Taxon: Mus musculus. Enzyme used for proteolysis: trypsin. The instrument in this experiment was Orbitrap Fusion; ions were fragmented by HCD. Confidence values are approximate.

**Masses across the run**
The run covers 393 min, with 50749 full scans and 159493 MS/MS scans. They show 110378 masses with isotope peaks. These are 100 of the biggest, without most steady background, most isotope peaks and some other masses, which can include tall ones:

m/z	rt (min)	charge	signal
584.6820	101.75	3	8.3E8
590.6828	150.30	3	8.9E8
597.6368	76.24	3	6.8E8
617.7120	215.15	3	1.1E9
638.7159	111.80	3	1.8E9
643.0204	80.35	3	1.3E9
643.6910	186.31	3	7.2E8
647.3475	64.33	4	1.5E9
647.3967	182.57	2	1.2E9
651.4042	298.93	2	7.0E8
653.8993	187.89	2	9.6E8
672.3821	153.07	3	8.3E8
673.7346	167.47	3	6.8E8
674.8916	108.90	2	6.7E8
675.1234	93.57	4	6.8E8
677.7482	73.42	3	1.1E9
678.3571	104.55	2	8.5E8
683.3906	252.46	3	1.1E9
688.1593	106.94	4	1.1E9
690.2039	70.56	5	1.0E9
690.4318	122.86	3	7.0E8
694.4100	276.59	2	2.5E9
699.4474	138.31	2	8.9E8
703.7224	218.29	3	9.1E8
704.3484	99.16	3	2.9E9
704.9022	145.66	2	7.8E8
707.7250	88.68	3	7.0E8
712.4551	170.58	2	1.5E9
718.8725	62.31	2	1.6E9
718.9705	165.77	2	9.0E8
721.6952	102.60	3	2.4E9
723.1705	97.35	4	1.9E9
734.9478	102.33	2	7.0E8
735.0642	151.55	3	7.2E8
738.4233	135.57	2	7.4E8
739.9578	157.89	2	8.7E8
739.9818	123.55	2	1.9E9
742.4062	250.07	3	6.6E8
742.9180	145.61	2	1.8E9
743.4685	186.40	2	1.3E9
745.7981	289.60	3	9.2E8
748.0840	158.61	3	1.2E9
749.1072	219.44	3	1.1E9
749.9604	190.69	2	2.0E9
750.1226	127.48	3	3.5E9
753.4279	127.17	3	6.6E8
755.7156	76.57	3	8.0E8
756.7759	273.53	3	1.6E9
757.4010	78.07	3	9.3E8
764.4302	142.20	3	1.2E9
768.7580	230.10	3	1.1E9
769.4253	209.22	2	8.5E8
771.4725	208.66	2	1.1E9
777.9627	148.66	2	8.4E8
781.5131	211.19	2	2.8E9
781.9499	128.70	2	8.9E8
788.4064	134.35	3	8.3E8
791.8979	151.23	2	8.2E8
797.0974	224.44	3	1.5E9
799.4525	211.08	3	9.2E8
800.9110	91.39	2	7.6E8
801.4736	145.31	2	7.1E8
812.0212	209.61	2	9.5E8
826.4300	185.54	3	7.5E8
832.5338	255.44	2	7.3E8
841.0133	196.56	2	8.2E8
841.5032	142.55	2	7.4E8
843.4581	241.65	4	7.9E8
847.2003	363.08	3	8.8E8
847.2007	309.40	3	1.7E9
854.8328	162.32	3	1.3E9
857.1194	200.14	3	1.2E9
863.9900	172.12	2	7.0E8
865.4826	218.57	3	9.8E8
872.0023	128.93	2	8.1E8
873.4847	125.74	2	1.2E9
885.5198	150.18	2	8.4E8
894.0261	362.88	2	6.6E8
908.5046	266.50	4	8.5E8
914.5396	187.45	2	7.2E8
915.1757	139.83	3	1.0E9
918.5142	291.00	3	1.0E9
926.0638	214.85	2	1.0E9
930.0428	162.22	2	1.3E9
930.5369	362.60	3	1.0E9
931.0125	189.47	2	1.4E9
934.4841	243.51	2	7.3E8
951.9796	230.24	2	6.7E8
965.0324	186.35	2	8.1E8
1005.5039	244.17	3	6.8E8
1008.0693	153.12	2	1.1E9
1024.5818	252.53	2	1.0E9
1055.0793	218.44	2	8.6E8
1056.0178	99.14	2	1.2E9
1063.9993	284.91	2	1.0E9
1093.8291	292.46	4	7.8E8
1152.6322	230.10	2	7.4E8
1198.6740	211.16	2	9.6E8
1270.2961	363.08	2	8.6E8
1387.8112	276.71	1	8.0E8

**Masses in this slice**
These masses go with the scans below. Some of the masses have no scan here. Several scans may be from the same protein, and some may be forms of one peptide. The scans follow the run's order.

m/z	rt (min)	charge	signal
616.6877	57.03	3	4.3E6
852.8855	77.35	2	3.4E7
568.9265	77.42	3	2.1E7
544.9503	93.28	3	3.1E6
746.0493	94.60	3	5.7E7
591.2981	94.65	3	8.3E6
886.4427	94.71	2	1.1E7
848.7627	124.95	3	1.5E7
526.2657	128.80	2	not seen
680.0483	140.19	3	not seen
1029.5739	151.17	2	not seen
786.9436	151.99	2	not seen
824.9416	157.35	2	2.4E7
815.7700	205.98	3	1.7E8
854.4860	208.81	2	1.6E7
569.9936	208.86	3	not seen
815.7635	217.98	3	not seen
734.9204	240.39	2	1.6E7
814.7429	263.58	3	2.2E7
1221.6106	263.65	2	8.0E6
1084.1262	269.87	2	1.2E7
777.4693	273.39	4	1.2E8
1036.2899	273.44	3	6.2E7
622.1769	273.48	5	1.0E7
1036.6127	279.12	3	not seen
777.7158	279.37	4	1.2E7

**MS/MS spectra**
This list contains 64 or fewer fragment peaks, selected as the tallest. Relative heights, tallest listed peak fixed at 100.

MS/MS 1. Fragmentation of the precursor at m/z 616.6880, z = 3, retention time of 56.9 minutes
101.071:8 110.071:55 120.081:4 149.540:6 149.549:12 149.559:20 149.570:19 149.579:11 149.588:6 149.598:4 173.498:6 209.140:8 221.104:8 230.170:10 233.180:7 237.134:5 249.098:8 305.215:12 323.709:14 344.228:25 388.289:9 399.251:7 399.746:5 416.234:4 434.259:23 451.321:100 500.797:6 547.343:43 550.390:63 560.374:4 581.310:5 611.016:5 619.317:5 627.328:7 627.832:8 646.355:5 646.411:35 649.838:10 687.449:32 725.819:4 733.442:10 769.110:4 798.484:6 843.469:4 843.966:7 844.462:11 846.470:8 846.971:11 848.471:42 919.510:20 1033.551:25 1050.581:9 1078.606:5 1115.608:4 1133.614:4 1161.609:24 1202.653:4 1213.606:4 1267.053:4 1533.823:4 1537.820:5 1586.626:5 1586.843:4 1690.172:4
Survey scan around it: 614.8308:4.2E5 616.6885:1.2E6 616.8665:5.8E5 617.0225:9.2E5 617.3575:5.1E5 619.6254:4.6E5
Fragment ions: y1 +K[TMTpro] (451.321); y2 +V (550.390); y3 +H (687.449); y3²⁺ (344.228); y6²⁺ +ANQ (500.797); y7 +D (1115.608); y8 +S (1202.653); b1 +[TMTpro]-E (434.259); b2 +L (547.343); b3 +V (646.411); b4 +S (733.442); b5 +D (848.471); b6 +A (919.510); b7 +N (1033.551); b8 +Q (1161.609); b9²⁺ +H (649.838); y4-NH3 (798.484); y4-NH3²⁺ (399.746); a8 (1133.614); precursor-NH3³⁺ (611.016); int. HV-CO (209.140); int. HV (237.134); imm. Q (101.071); imm. H (110.071); tag ion (305.215)
Match: [TMTpro]-ELVSDANQHVK[TMTpro]
Estimated confidence: 99%
Protein: Serine/threonine-protein phosphatase 2A 65 kDa regulatory subunit A alpha isoform (Ppp2r1a, Q76MZ3)

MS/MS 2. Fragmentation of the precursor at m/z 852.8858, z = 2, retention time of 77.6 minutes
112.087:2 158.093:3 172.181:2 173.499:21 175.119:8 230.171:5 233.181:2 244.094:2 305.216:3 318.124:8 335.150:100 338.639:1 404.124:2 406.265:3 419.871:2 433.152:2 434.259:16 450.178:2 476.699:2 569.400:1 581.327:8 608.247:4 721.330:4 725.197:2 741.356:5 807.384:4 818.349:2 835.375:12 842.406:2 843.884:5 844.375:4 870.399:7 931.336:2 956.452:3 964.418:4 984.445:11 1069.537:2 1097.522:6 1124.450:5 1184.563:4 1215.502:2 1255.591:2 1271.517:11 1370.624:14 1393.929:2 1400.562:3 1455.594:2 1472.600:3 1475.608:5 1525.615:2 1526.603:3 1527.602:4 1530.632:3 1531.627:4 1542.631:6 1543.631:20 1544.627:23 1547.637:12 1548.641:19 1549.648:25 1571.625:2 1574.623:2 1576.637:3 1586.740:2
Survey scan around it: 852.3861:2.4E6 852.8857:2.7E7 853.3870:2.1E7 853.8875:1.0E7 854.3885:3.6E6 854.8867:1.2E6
Fragment ions: y1 +R (175.119); y2 +C[Carbamidomethyl] (335.150); y3 +D (450.178); y5 +SA (608.247); y6 +L (721.330); y7 +N (835.375); y8 +E (964.418); y9 +C[Carbamidomethyl] (1124.450); y10 +F (1271.517); b1 +[TMTpro]-E (434.259); b2 +F (581.327); b3 +C[Carbamidomethyl] (741.356); b4 +E (870.399); b5 +N (984.445); b6 +L (1097.522); b7 +S (1184.563); b8 +A (1255.591); b9 +D (1370.624); y1-NH3 (158.093); y2-NH3 (318.124); y3-NH3 (433.152); y7-NH3 (818.349); a1 (406.265); a4 (842.406); a5 (956.452); a6 (1069.537); precursor-H2O²⁺ (843.884); precursor-NH3²⁺ (844.375); int. EN (244.094); int. C[Carbamidomethyl]EN (404.124); imm. R-NH3 (112.087); tag ion (305.216)
Match: [TMTpro]-EFC[Carbamidomethyl]ENLSADC[Carbamidomethyl]R
Estimated confidence: 99%
Protein: Serine/threonine-protein phosphatase 2A 65 kDa regulatory subunit A alpha isoform (Ppp2r1a, Q76MZ3)

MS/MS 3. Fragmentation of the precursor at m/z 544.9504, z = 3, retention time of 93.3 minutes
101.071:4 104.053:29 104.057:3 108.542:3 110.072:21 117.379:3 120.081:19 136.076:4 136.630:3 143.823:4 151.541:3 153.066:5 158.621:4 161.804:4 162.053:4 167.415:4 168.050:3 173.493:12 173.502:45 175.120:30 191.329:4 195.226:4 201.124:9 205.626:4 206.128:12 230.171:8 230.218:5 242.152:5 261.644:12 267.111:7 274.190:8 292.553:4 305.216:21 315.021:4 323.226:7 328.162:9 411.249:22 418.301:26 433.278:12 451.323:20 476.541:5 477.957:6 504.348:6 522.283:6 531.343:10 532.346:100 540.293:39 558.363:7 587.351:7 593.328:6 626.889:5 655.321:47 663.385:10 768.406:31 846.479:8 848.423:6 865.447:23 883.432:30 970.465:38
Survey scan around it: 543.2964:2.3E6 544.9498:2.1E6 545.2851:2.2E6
Fragment ions: y1 +R (175.120); y2 +V (274.190); y3 +H (411.249); y3²⁺ (206.128); y4 +E (540.293); y5 +D (655.321); y5²⁺ (328.162); y6 +L (768.406); y7 +D (883.432); y8 +S (970.465); b1 +[TMTpro]-L (418.301); b2 +N (532.346); b3 +M (663.385); b5 +SD (865.447); y4-H2O (522.283); y4-H2O²⁺ (261.644); b5-NH3 (848.423); a2 (504.348); int. EH (267.111); imm. M (104.053); imm. H (110.072); tag ion (305.216)
Match: [TMTpro]-LNMSDLDEHVR
Estimated confidence: 99%
Protein: AMP deaminase 3 (Ampd3, O08739)

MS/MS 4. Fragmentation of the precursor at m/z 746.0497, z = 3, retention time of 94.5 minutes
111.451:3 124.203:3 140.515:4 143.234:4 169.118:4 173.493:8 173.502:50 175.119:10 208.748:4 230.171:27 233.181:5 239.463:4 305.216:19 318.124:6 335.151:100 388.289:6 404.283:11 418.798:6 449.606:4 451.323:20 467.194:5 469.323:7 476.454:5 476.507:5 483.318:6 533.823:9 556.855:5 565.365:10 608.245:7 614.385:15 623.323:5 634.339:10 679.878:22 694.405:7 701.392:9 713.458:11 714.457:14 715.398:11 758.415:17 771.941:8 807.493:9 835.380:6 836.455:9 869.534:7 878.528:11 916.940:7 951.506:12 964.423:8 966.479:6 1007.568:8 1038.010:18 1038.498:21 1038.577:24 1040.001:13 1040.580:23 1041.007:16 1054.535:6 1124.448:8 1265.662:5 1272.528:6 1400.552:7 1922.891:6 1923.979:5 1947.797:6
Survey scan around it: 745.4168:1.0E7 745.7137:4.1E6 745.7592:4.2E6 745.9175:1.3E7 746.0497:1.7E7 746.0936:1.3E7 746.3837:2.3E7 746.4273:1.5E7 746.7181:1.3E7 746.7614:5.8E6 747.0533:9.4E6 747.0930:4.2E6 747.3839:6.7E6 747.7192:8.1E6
Relative to scan 2, this peptide measures about 531.37 Da heavier. Recurring here: that scan's y1, y2, y5, y7, y8 and y9.
Fragment ions: y1 +R (175.119); y2 +C[Carbamidomethyl] (335.151); y5 +SAD (608.245); y7 +NL (835.380); y8 +E (964.423); y9 +C[Carbamidomethyl] (1124.448); y11 +EF (1400.552); y12²⁺ +K[TMTpro] (916.940); b1 +[TMTpro]-V (404.283); b2²⁺ +K[TMTpro] (418.798); b3²⁺ +E (483.318); b4²⁺ +F (556.855); b6²⁺ +C[Carbamidomethyl]E (701.392); b7²⁺ +N (758.415); b11²⁺ (951.506); y2-NH3 (318.124); tag ion (305.216)
Match: [TMTpro]-VK[TMTpro]EFC[Carbamidomethyl]ENLSADC[Carbamidomethyl]R
Estimated confidence: 99%
Protein: Serine/threonine-protein phosphatase 2A 65 kDa regulatory subunit A alpha isoform (Ppp2r1a, Q76MZ3)
Another precursor seems to contribute: [TMTpro]-AEEK[TMTpro]YEALENK[TMTpro] (3+), giving y1 (451.323); y2 (565.365); b3 (634.339); y3 (694.405); y4 (807.493); y5 (878.528); y6 (1007.568)

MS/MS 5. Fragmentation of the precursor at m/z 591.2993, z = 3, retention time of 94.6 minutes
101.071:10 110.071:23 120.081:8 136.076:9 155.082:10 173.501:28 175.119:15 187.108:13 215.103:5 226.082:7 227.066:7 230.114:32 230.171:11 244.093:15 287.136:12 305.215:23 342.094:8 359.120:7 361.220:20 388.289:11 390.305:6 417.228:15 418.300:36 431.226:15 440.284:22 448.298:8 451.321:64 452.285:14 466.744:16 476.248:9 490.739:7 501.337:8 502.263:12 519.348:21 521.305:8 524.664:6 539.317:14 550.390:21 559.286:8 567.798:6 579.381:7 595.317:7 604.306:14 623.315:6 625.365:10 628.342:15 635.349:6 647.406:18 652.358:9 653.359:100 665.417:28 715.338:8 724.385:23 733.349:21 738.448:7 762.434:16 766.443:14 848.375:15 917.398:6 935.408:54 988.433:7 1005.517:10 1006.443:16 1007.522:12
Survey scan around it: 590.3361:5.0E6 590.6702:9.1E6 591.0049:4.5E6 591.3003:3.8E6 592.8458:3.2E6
Fragment ions: y1 +R (175.119); y3 +SV (361.220); y4 +D (476.248); y5 +Q (604.306); y6 +E (733.349); y7 +D (848.375); y8 +S (935.408); y9 +A (1006.443); b1 +[TMTpro]-F (452.285); b2 +S (539.317); b3 +N (653.359); b4 +L (766.443); y4-NH3²⁺ (230.114); y6-H2O (715.338); y8-H2O (917.398); y9-H2O (988.433); b2-H2O (521.305); b3-H2O (635.349); a3 (625.365); a4 (738.448); imm. Q (101.071); imm. F (120.081); tag ion (305.215)
Match: [TMTpro]-FSNLASDEQDSVR
Estimated confidence: 99%
Protein: Serine/threonine-protein phosphatase 2A 65 kDa regulatory subunit A alpha isoform (Ppp2r1a, Q76MZ3)

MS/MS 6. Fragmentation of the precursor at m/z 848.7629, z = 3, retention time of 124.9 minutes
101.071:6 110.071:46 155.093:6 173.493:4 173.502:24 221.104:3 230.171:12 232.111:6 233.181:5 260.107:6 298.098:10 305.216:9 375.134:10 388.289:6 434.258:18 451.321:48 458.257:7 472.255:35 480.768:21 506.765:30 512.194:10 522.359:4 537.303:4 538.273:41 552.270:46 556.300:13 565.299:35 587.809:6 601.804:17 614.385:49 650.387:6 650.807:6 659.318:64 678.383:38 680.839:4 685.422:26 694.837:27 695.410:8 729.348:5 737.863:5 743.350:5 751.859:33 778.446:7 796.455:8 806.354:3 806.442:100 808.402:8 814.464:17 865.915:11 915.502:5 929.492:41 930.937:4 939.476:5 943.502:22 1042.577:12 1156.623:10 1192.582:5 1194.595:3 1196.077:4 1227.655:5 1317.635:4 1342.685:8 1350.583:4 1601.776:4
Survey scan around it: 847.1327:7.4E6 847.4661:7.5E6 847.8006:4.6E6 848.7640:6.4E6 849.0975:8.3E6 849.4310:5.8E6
Fragment ions: y1 +K[TMTpro] (451.321); y2 +Y (614.385); y3 +A (685.422); y4 +E (814.464); y5 +D (929.492); y6 +I (1042.577); y7 +N (1156.623); y8 +A (1227.655); y9 +D (1342.685); y11 +C[Carbamidomethyl]V (1601.776); b1 +[TMTpro]-E (434.258); b2 +M (565.299); b3 +I (678.383); b4 +Q (806.442); b5 +H (943.502); b5²⁺ (472.255); b6²⁺ +C[Carbamidomethyl] (552.270); b7²⁺ +V (601.804); b8 +D (1317.635); b8²⁺ (659.318); b9²⁺ +A (694.837); b10²⁺ +N (751.859); b11²⁺ +I (808.402); b12²⁺ +D (865.915); y4-H2O (796.455); b8-NH3²⁺ (650.807); b10-NH3²⁺ (743.350); a2 (537.303); a3 (650.387); a4 (778.446); a5 (915.502); int. C[Carbamidomethyl]V-CO (232.111); int. C[Carbamidomethyl]V (260.107); int. HC[Carbamidomethyl] (298.098); int. C[Carbamidomethyl]VD (375.134); int. HC[Carbamidomethyl]VD (512.194); imm. Q (101.071); imm. H (110.071); tag ion (305.216)
Match: [TMTpro]-EMIQHC[Carbamidomethyl]VDANIDEAYK[TMTpro]
Estimated confidence: 99%
Protein: Replication factor C subunit 2 (Rfc2, Q9WUK4)

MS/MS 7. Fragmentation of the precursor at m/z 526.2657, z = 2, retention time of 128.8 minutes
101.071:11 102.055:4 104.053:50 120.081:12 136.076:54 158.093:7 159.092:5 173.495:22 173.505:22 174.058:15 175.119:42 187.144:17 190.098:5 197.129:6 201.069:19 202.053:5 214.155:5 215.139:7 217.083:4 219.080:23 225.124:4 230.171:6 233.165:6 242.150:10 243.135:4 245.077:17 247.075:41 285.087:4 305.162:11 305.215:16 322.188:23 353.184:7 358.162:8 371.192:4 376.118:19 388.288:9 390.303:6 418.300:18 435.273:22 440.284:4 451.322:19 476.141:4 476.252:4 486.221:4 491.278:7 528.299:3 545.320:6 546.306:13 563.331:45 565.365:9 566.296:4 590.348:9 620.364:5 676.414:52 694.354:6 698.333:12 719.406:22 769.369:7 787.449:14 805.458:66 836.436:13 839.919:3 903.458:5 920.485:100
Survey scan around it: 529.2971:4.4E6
Fragment ions: none
Match: no reliable match

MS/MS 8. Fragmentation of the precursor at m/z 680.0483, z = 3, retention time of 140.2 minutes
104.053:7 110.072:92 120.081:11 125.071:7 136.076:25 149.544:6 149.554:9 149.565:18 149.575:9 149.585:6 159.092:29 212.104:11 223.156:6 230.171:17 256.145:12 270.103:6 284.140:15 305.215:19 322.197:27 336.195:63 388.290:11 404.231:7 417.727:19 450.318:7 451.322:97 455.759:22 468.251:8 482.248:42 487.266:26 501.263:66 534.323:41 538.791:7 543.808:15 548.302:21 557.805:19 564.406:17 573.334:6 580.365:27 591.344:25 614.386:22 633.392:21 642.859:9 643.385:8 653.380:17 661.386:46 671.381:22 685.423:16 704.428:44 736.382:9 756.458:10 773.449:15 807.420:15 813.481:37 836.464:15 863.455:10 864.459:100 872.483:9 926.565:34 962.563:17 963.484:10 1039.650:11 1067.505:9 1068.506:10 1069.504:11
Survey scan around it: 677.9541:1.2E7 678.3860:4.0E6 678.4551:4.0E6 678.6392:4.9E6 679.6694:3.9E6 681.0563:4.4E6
Fragment ions: y1 +K[TMTpro] (451.322); y2 +E (580.365); y5 +PWV (962.563); b3 +[TMTpro]-TAG (534.323); b4 +H (671.381); b4²⁺ (336.195); b5²⁺ +Y (417.727); b6 +E (963.484); b6²⁺ (482.248); b7²⁺ +L (538.791); a4 (643.385); imm. H (110.072); imm. Y (136.076); imm. W (159.092); tag ion (305.215)
Match: [TMTpro]-TAGHYELPWVEK[TMTpro]
Estimated confidence: 99%
Protein: Replication factor C subunit 2 (Rfc2, Q9WUK4)
Another precursor seems to contribute: [TMTpro]-AGGTLC[Carbamidomethyl]HILGAAYK[TMTpro] (3+), giving b4 (591.344); y2 (614.386); y3 (685.423); b5 (704.428); y4 (756.458); y5 (813.481); b6 (864.459); y6 (926.565); y7 (1039.650)

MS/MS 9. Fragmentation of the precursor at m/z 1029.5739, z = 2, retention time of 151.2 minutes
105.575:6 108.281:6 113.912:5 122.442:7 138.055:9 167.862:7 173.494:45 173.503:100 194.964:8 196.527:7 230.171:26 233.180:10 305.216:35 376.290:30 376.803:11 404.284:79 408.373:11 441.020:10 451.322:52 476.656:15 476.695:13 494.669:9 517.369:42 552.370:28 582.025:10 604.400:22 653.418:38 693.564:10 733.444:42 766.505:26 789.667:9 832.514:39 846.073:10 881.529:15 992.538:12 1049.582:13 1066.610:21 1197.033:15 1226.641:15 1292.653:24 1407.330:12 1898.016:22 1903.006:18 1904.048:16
Fragment ions: y1 +K[TMTpro] (451.322); y2 +T (552.370); y3 +T (653.418); y4 +I (766.505); y5 +D (881.529); y7 +GQ (1066.610); y8 +C[Carbamidomethyl] (1226.641); b1 +[TMTpro]-V (404.284); b2 +L (517.369); b3 +S (604.400); b4 +E (733.444); b5 +V (832.514); b6 +C[Carbamidomethyl] (992.538); b9 +GQD (1292.653); a1 (376.290); tag ion (305.216)
Match: [TMTpro]-VLSEVC[Carbamidomethyl]GQDITTK[TMTpro]
Estimated confidence: 99%
Protein: Serine/threonine-protein phosphatase 2A 65 kDa regulatory subunit A alpha isoform (Ppp2r1a, Q76MZ3)

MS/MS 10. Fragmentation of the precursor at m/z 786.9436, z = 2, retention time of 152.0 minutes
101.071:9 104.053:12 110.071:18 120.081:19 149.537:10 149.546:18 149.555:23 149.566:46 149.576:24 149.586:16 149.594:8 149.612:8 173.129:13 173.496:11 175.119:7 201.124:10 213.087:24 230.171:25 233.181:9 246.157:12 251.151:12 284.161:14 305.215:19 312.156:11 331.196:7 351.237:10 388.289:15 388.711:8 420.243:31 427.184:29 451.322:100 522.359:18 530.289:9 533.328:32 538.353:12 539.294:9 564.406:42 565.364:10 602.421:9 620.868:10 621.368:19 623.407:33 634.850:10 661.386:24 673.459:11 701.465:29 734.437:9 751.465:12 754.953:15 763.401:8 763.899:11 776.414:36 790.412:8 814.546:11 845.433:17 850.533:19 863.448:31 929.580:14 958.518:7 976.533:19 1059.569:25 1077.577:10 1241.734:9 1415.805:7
Fragment ions: none
Match: none found

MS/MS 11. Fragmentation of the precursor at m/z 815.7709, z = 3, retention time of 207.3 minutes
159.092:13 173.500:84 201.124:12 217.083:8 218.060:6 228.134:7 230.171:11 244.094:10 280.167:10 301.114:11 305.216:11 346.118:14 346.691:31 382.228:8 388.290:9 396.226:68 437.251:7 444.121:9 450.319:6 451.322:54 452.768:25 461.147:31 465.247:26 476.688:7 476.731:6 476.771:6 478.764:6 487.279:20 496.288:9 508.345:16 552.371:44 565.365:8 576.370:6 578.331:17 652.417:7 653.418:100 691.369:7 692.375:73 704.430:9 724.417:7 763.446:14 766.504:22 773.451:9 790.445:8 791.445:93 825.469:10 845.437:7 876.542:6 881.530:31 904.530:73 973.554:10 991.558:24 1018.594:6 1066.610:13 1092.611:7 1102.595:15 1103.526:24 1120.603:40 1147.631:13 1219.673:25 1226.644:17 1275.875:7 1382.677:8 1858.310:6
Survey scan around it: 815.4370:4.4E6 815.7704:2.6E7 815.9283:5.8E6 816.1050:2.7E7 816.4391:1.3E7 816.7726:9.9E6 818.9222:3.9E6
Compared with scan 9, this peptide measures about 387.16 Da heavier. Recurring here: that scan's y1, y2, y3, y4, y5, y7 and y8. Moved by the same mass: scan 9's b1 to 791.445 (b4 here), b2 to 904.530 (b5 here), b3 to 991.558 (b6 here), b4 to 1120.603 (b7 here), b5 to 1219.673 (b8 here).
Fragment ions: y1 +K[TMTpro] (451.322); y2 +T (552.371); y3 +T (653.418); y4 +I (766.504); y5 +D (881.530); y7 +GQ (1066.610); y8 +C[Carbamidomethyl] (1226.644); b1 +[TMTpro]-C[Carbamidomethyl] (465.247); b2 +I (578.331); b3 +N (692.375); b4 +V (791.445); b5 +L (904.530); b6 +S (991.558); b7 +E (1120.603); b8 +V (1219.673); y6-H2O²⁺ (496.288); b6-H2O (973.554); b7-H2O (1102.595); a1 (437.251); a4 (763.446); a7 (1092.611); int. LS (201.124); int. SE (217.083); int. C[Carbamidomethyl]G (218.060); int. IN (228.134); int. QD (244.094); int. GQD (301.114); int. C[Carbamidomethyl]GQ (346.118); int. C[Carbamidomethyl]GQD (461.147); tag ion (305.216)
Match: [TMTpro]-C[Carbamidomethyl]INVLSEVC[Carbamidomethyl]GQDITTK[TMTpro]
Estimated confidence: 99%
Protein: Serine/threonine-protein phosphatase 2A 65 kDa regulatory subunit A alpha isoform (Ppp2r1a, Q76MZ3)

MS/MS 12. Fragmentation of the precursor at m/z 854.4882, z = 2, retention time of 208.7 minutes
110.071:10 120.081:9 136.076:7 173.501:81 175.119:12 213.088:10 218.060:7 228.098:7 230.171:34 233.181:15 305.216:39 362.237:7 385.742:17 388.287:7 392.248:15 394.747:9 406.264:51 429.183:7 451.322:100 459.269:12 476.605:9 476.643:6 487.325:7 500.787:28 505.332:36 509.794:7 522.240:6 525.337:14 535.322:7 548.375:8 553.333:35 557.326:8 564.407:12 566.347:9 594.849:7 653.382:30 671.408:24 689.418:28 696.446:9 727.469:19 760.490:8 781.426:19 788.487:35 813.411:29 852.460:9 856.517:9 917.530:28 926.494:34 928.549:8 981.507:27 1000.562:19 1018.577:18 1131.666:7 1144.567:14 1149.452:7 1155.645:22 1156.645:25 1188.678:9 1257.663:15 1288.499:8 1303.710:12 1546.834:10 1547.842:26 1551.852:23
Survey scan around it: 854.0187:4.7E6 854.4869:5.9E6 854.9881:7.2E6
Fragment ions: y1 +K[TMTpro] (451.322); y2 +L (564.407); y3 +Y (727.469); y4 +E (856.517); y7 +PMA (1155.645); b1 +[TMTpro]-T (406.264); b2 +F (553.333); b4 +PM (781.426); b5 +A (852.460); b6 +E (981.507); b7 +Y (1144.567); b8 +L (1257.663); b2-H2O (535.322); a2 (525.337); int. PMAE (429.183); imm. F (120.081); imm. Y (136.076); tag ion (305.216); y7 13C (1156.645)
Match: [TMTpro]-TFPMAEYLK[TMTpro]
Estimated confidence: 99%
Protein: Replication factor C subunit 2 (Rfc2, Q9WUK4)
Another precursor seems to contribute: [TMTpro]-SLPSVETLGC[Carbamidomethyl]TSVIC[Carbamidomethyl]SDK[TMTpro] (3+), giving b2 (505.332); y2 (566.347); y3 (653.382); b4 (689.418); b5 (788.487); y4 (813.411); b6 (917.530); y5 (926.494); b7 (1018.577); b8 (1131.666); b9 (1188.678)

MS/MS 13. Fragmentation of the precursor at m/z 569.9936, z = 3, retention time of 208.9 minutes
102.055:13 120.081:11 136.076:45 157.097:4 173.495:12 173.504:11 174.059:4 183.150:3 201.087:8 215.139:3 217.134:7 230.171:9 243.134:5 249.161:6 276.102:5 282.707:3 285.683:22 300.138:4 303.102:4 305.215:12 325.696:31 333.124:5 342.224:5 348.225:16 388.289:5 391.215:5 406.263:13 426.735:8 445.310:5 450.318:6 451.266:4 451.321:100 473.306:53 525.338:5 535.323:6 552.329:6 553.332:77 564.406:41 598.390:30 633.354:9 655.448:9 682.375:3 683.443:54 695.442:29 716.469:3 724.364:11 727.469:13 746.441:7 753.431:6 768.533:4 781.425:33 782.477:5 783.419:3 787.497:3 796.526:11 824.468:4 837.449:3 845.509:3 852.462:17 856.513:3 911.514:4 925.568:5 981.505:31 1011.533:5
Same neutral mass as scan 12, at another charge and at about the same time. Shared peaks include scan 12's b2, b4, b5, b6, y1, y2, y3 and y4.
Fragment ions: y1 +K[TMTpro] (451.321); y2 +L (564.406); y2²⁺ (282.707); y3 +Y (727.469); y4 +E (856.513); b1 +[TMTpro]-T (406.263); b2 +F (553.332); b4 +PM (781.425); b5 +A (852.462); b6 +E (981.505); b2-H2O (535.323); a2 (525.338); a4 (753.431); a5 (824.468); int. AE (201.087); int. PMA (300.138); imm. E (102.055); imm. F (120.081); imm. Y (136.076); tag ion (305.215)
Match: [TMTpro]-TFPMAEYLK[TMTpro]
Estimated confidence: 99%
Protein: Replication factor C subunit 2 (Rfc2, Q9WUK4)

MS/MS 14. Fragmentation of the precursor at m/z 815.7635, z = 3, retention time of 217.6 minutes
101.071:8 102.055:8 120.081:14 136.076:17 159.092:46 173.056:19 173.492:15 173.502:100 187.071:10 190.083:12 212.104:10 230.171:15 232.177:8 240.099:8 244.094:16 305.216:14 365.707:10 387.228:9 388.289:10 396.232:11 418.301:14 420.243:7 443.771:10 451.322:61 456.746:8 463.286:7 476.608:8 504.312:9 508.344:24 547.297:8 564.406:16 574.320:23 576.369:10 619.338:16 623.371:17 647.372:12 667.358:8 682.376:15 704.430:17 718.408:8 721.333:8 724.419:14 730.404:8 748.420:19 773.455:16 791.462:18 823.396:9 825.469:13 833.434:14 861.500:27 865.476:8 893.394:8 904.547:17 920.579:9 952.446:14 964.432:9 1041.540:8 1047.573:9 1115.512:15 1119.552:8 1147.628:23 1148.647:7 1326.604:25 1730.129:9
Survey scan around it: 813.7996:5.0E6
Fragment ions: none
Match: no peptide assigned

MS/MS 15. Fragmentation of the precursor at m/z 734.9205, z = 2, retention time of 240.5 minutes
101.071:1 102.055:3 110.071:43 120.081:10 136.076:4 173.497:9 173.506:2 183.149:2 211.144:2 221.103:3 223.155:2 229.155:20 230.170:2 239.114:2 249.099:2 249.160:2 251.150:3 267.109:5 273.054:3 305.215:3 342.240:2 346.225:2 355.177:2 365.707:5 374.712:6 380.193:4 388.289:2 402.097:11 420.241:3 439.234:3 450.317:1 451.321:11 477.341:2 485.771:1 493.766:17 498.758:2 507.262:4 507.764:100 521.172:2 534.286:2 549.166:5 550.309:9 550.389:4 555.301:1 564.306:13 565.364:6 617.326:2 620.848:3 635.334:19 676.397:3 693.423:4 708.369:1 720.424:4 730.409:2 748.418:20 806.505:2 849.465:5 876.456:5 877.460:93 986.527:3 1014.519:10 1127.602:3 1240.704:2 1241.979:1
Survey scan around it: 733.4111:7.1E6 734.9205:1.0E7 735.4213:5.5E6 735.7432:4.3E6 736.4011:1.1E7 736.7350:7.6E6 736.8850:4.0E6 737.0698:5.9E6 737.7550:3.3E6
Fragment ions: y2 +PL (229.155); y3 +L (342.240); b1 +[TMTpro]-D (420.241); b2 +N (534.286); b3 +T (635.334); b4 +I (748.418); b5 +E (877.460); b6 +H (1014.519); b6²⁺ (507.764); b7 +L (1127.602); b7²⁺ (564.306); b8²⁺ +L (620.848); y2-H2O (211.144); b3-H2O (617.326); b4-H2O (730.409); b6-H2O²⁺ (498.758); b7-H2O²⁺ (555.301); a4 (720.424); a5 (849.465); a6 (986.527); int. HL-CO (223.155); int. EH-CO (239.114); int. EH-H2O (249.099); int. HL (251.150); int. EH (267.109); int. IEH (380.193); imm. E (102.055); imm. H (110.071); tag ion (305.215)
Match: [TMTpro]-DNTIEHLLPL
Estimated confidence: 99%
Protein: Serine/threonine-protein phosphatase 2A 65 kDa regulatory subunit A alpha isoform (Ppp2r1a, Q76MZ3)

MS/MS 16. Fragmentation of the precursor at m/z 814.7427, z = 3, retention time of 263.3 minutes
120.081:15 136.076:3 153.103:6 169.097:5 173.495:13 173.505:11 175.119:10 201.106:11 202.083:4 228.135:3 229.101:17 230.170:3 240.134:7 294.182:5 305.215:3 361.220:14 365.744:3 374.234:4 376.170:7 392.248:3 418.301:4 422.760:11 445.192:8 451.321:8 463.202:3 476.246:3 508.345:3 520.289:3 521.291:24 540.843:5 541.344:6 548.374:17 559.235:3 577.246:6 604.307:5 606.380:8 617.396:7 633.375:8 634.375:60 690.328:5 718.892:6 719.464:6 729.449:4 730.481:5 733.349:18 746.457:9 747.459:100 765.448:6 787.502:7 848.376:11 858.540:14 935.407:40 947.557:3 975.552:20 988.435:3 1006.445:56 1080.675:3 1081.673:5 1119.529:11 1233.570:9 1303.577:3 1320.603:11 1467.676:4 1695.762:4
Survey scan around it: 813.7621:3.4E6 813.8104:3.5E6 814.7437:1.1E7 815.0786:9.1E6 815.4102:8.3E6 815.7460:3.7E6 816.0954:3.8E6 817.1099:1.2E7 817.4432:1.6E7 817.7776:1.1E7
Against scan 5, the neutral mass is about 670.33 Da heavier. The peaks in common include scan 5's y1, y3, y4, y5, y6, y7, y8 and y9.
Fragment ions: y1 +R (175.119); y3 +SV (361.220); y4 +D (476.246); y5 +Q (604.307); y6 +E (733.349); y7 +D (848.376); y8 +S (935.407); y9 +A (1006.445); y10 +L (1119.529); y11 +N (1233.570); y12 +S (1320.603); y13 +F (1467.676); y15 +PM (1695.762); b1 +[TMTpro]-S (392.248); b2 +E (521.291); b3 +I (634.375); b4 +I (747.459); b6 +PM (975.552); y9-H2O (988.435); y12-NH3 (1303.577); b4-H2O (729.449); a3 (606.380); a4 (719.464); a6 (947.557); int. PM-CO (201.106); int. SN (202.083); int. NL (228.135); int. PM (229.101); int. PMF (376.170); int. PMFS (463.202); int. PMFSN (577.246); int. PMFSNL (690.328); imm. F (120.081); tag ion (305.215)
Match: [TMTpro]-SEIIPMFSNLASDEQDSVR
Estimated confidence: 99%
Protein: Serine/threonine-protein phosphatase 2A 65 kDa regulatory subunit A alpha isoform (Ppp2r1a, Q76MZ3)

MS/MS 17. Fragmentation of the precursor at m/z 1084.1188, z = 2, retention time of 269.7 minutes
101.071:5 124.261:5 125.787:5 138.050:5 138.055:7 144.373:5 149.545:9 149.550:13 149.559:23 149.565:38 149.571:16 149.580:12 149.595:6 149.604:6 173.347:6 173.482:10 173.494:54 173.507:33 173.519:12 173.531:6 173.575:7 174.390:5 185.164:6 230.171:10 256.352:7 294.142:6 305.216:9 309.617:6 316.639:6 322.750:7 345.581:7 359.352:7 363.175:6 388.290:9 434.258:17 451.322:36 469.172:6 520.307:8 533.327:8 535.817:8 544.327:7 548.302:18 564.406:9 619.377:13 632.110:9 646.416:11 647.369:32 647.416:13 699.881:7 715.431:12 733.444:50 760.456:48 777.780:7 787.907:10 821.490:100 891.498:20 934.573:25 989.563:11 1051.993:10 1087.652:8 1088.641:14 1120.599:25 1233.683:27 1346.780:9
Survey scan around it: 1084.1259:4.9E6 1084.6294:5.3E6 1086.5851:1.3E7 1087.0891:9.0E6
Fragment ions: y1 +K[TMTpro] (451.322); y2 +I (564.406); y4 +PC[Carbamidomethyl] (821.490); y5 +L (934.573); b1 +[TMTpro]-E (434.258); b2 +N (548.302); b3 +V (647.369); b4 +I (760.456); b5 +M (891.498); b7 +TQ (1120.599); b8 +I (1233.683); b9 +L (1346.780); a2 (520.307); a3 (619.377); imm. Q (101.071); tag ion (305.216)
Match: [TMTpro]-ENVIMTQILPC[Carbamidomethyl]IK[TMTpro]
Estimated confidence: 90%
Protein: Serine/threonine-protein phosphatase 2A 65 kDa regulatory subunit A alpha isoform (Ppp2r1a, Q76MZ3)

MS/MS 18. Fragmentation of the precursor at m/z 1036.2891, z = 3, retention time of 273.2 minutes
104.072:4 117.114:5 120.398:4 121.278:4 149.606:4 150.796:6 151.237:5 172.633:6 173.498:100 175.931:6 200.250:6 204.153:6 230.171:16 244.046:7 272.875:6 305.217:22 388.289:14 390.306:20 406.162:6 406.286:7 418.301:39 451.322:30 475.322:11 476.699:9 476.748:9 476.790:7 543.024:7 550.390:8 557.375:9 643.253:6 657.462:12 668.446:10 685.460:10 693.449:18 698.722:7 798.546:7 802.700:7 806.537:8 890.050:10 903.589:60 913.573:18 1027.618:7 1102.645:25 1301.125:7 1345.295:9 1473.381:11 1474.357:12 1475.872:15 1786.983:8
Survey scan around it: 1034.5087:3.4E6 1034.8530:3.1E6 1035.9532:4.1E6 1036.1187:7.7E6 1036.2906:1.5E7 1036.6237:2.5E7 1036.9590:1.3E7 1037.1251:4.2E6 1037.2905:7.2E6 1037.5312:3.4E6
Fragment ions: y1 +K[TMTpro] (451.322); y3 +LE (693.449); y4 +I (806.537); y5 +P (903.589); y6²⁺ +K[TMTpro] (668.446); y10²⁺ (890.050); y19²⁺ (1345.295); b1 +[TMTpro]-I (418.301); b2 +G (475.322); b4 +PI (685.460); b5 +L (798.546); b6 +D (913.573); b7 +N (1027.618); b15²⁺ (1102.645); a1 (390.306); a4 (657.462); tag ion (305.217)
Match: [TMTpro]-IGPILDNSTLQSEVK[TMTpro]PILEK[TMTpro]
Estimated confidence: 99%
Protein: Serine/threonine-protein phosphatase 2A 65 kDa regulatory subunit A alpha isoform (Ppp2r1a, Q76MZ3)

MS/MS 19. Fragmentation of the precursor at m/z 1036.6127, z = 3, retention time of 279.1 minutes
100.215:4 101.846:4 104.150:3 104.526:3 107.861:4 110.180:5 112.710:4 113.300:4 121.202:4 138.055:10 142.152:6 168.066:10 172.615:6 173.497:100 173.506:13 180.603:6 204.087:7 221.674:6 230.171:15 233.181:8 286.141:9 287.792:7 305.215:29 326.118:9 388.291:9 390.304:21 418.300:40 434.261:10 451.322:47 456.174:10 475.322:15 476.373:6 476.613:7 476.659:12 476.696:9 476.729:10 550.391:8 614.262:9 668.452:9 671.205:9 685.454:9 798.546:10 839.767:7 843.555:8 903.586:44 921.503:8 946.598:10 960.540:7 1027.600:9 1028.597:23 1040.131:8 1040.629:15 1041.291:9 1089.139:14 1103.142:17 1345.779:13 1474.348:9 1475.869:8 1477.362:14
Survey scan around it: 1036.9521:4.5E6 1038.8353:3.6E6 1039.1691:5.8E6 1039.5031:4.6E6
Relative to scan 18, this peptide measures about 0.97 Da heavier. Shared peaks include scan 18's b1, b2, b4, b5, y1, y5 and y6²⁺. Moved by the same mass, divided by the ion's charge: that scan's b7 to 1028.597, b15²⁺ to 1103.142, y19²⁺ to 1345.779.
Fragment ions: y1 +K[TMTpro] (451.322); y5 (903.586); y6²⁺ +K[TMTpro] (668.452); y11²⁺ (946.598); y13²⁺ +ST (1040.629); y19²⁺ (1345.779); b1 +[TMTpro]-I (418.300); b2 +G (475.322); b4 +PI (685.454); b5 +L (798.546); b7 +DN[Deamidated] (1028.597); b15²⁺ (1103.142); y14-H2O²⁺ (1089.139); a1 (390.304); tag ion (305.215)
Match: [TMTpro]-IGPILDN[Deamidated]STLQSEVK[TMTpro]PILEK[TMTpro]
Estimated confidence: 90%
Protein: Serine/threonine-protein phosphatase 2A 65 kDa regulatory subunit A alpha isoform (Ppp2r1a, Q76MZ3)

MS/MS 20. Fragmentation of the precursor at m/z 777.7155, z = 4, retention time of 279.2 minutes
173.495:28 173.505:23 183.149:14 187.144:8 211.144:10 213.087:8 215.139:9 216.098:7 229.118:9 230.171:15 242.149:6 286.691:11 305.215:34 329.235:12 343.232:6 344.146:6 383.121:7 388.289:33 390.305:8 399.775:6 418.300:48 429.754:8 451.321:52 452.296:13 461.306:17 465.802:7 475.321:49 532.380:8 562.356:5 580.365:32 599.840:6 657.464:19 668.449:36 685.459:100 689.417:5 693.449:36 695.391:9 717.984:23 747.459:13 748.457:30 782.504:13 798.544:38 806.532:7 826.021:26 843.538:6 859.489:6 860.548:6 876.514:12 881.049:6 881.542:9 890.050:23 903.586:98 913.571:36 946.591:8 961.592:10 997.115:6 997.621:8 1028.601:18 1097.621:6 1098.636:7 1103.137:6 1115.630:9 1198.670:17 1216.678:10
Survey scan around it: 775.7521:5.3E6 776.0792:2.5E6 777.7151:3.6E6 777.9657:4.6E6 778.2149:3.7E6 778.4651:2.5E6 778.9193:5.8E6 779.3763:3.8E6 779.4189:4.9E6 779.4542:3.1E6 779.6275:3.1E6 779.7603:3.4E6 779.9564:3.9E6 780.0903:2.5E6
The same neutral mass as scan 19, in a different charge state and at about the same time. Shared peaks include that scan's b4, b5, b7, b15²⁺, y1, y5, y6²⁺ and y11²⁺.
Fragment ions: y1 +K[TMTpro] (451.321); y2 +E (580.365); y3 +L (693.449); y4 +I (806.532); y5 +P (903.586); y5²⁺ (452.296); y6²⁺ +K[TMTpro] (668.449); y7²⁺ +V (717.984); y8²⁺ +E (782.504); y9²⁺ +S (826.021); y10²⁺ +Q (890.050); y11²⁺ +L (946.591); y12²⁺ +T (997.115); b1 +[TMTpro]-I (418.300); b2 +G (475.321); b4 +PI (685.459); b5 +L (798.544); b6 +D (913.571); b7 +N[Deamidated] (1028.601); b8 +S (1115.630); b9 +T (1216.678); b15²⁺ (1103.137); y2-H2O (562.356); y10-H2O²⁺ (881.049); y10-NH3²⁺ (881.542); b8-H2O (1097.621); b9-H2O (1198.670); a1 (390.305); a4 (657.464); int. PI-CO (183.149); int. TL-CO (187.144); int. PI (211.144); int. TL (215.139); int. QS (216.098); int. LD (229.118); int. LQ (242.149); int. LDN[Deamidated] (344.146); int. VK[TMTpro] (532.380); int. SEVK[TMTpro] (748.457); tag ion (305.215); y12²⁺ 13C (997.621)
Match: [TMTpro]-IGPILDN[Deamidated]STLQSEVK[TMTpro]PILEK[TMTpro]
Estimated confidence: 99%
Protein: Serine/threonine-protein phosphatase 2A 65 kDa regulatory subunit A alpha isoform (Ppp2r1a, Q76MZ3)

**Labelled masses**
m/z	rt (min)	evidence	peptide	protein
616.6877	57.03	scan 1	[TMTpro]-ELVSDANQHVK[TMTpro]	Ppp2r1a
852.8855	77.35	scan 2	[TMTpro]-EFC[Carbamidomethyl]ENLSADC[Carbamidomethyl]R	Ppp2r1a
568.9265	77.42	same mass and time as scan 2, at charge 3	[TMTpro]-EFC[Carbamidomethyl]ENLSADC[Carbamidomethyl]R	Ppp2r1a
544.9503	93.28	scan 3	[TMTpro]-LNMSDLDEHVR	Ampd3
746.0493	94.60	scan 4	[TMTpro]-VK[TMTpro]EFC[Carbamidomethyl]ENLSADC[Carbamidomethyl]R	Ppp2r1a
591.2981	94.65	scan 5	[TMTpro]-FSNLASDEQDSVR	Ppp2r1a
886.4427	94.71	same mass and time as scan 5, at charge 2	[TMTpro]-FSNLASDEQDSVR	Ppp2r1a
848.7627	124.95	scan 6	[TMTpro]-EMIQHC[Carbamidomethyl]VDANIDEAYK[TMTpro]	Rfc2
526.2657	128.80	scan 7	no label	-
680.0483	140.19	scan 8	[TMTpro]-TAGHYELPWVEK[TMTpro]	Rfc2
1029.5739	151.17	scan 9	[TMTpro]-VLSEVC[Carbamidomethyl]GQDITTK[TMTpro]	Ppp2r1a
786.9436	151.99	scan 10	no label	-
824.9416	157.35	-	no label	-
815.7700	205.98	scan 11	[TMTpro]-C[Carbamidomethyl]INVLSEVC[Carbamidomethyl]GQDITTK[TMTpro]	Ppp2r1a
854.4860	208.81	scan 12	[TMTpro]-TFPMAEYLK[TMTpro]	Rfc2
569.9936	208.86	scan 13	[TMTpro]-TFPMAEYLK[TMTpro]	Rfc2
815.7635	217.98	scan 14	no label	-
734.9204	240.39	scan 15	[TMTpro]-DNTIEHLLPL	Ppp2r1a
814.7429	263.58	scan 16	[TMTpro]-SEIIPMFSNLASDEQDSVR	Ppp2r1a
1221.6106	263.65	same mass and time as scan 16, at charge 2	[TMTpro]-SEIIPMFSNLASDEQDSVR	Ppp2r1a
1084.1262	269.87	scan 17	[TMTpro]-ENVIMTQILPC[Carbamidomethyl]IK[TMTpro]	Ppp2r1a
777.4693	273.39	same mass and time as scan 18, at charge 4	[TMTpro]-IGPILDNSTLQSEVK[TMTpro]PILEK[TMTpro]	Ppp2r1a
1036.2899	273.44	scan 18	[TMTpro]-IGPILDNSTLQSEVK[TMTpro]PILEK[TMTpro]	Ppp2r1a
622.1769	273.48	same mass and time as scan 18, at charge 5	[TMTpro]-IGPILDNSTLQSEVK[TMTpro]PILEK[TMTpro]	Ppp2r1a
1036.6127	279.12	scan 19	[TMTpro]-IGPILDN[Deamidated]STLQSEVK[TMTpro]PILEK[TMTpro]	Ppp2r1a
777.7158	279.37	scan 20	[TMTpro]-IGPILDN[Deamidated]STLQSEVK[TMTpro]PILEK[TMTpro]	Ppp2r1a

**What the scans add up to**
- Scans 1, 2, 4, 5, 9, 11, 15, 16, 17, 18, 19 and 20: 10 peptides of Serine/threonine-protein phosphatase 2A 65 kDa regulatory subunit A alpha isoform (Ppp2r1a, Q76MZ3). These scans cover residues 203-221, 306-342, 359-368, 504-519 and 547-566 of its 589 residues.
- Scans 6, 8, 12 and 13: 3 peptides of Replication factor C subunit 2 (Rfc2, Q9WUK4). These scans cover residues 25-36, 260-275 and 300-308 of its 349 residues.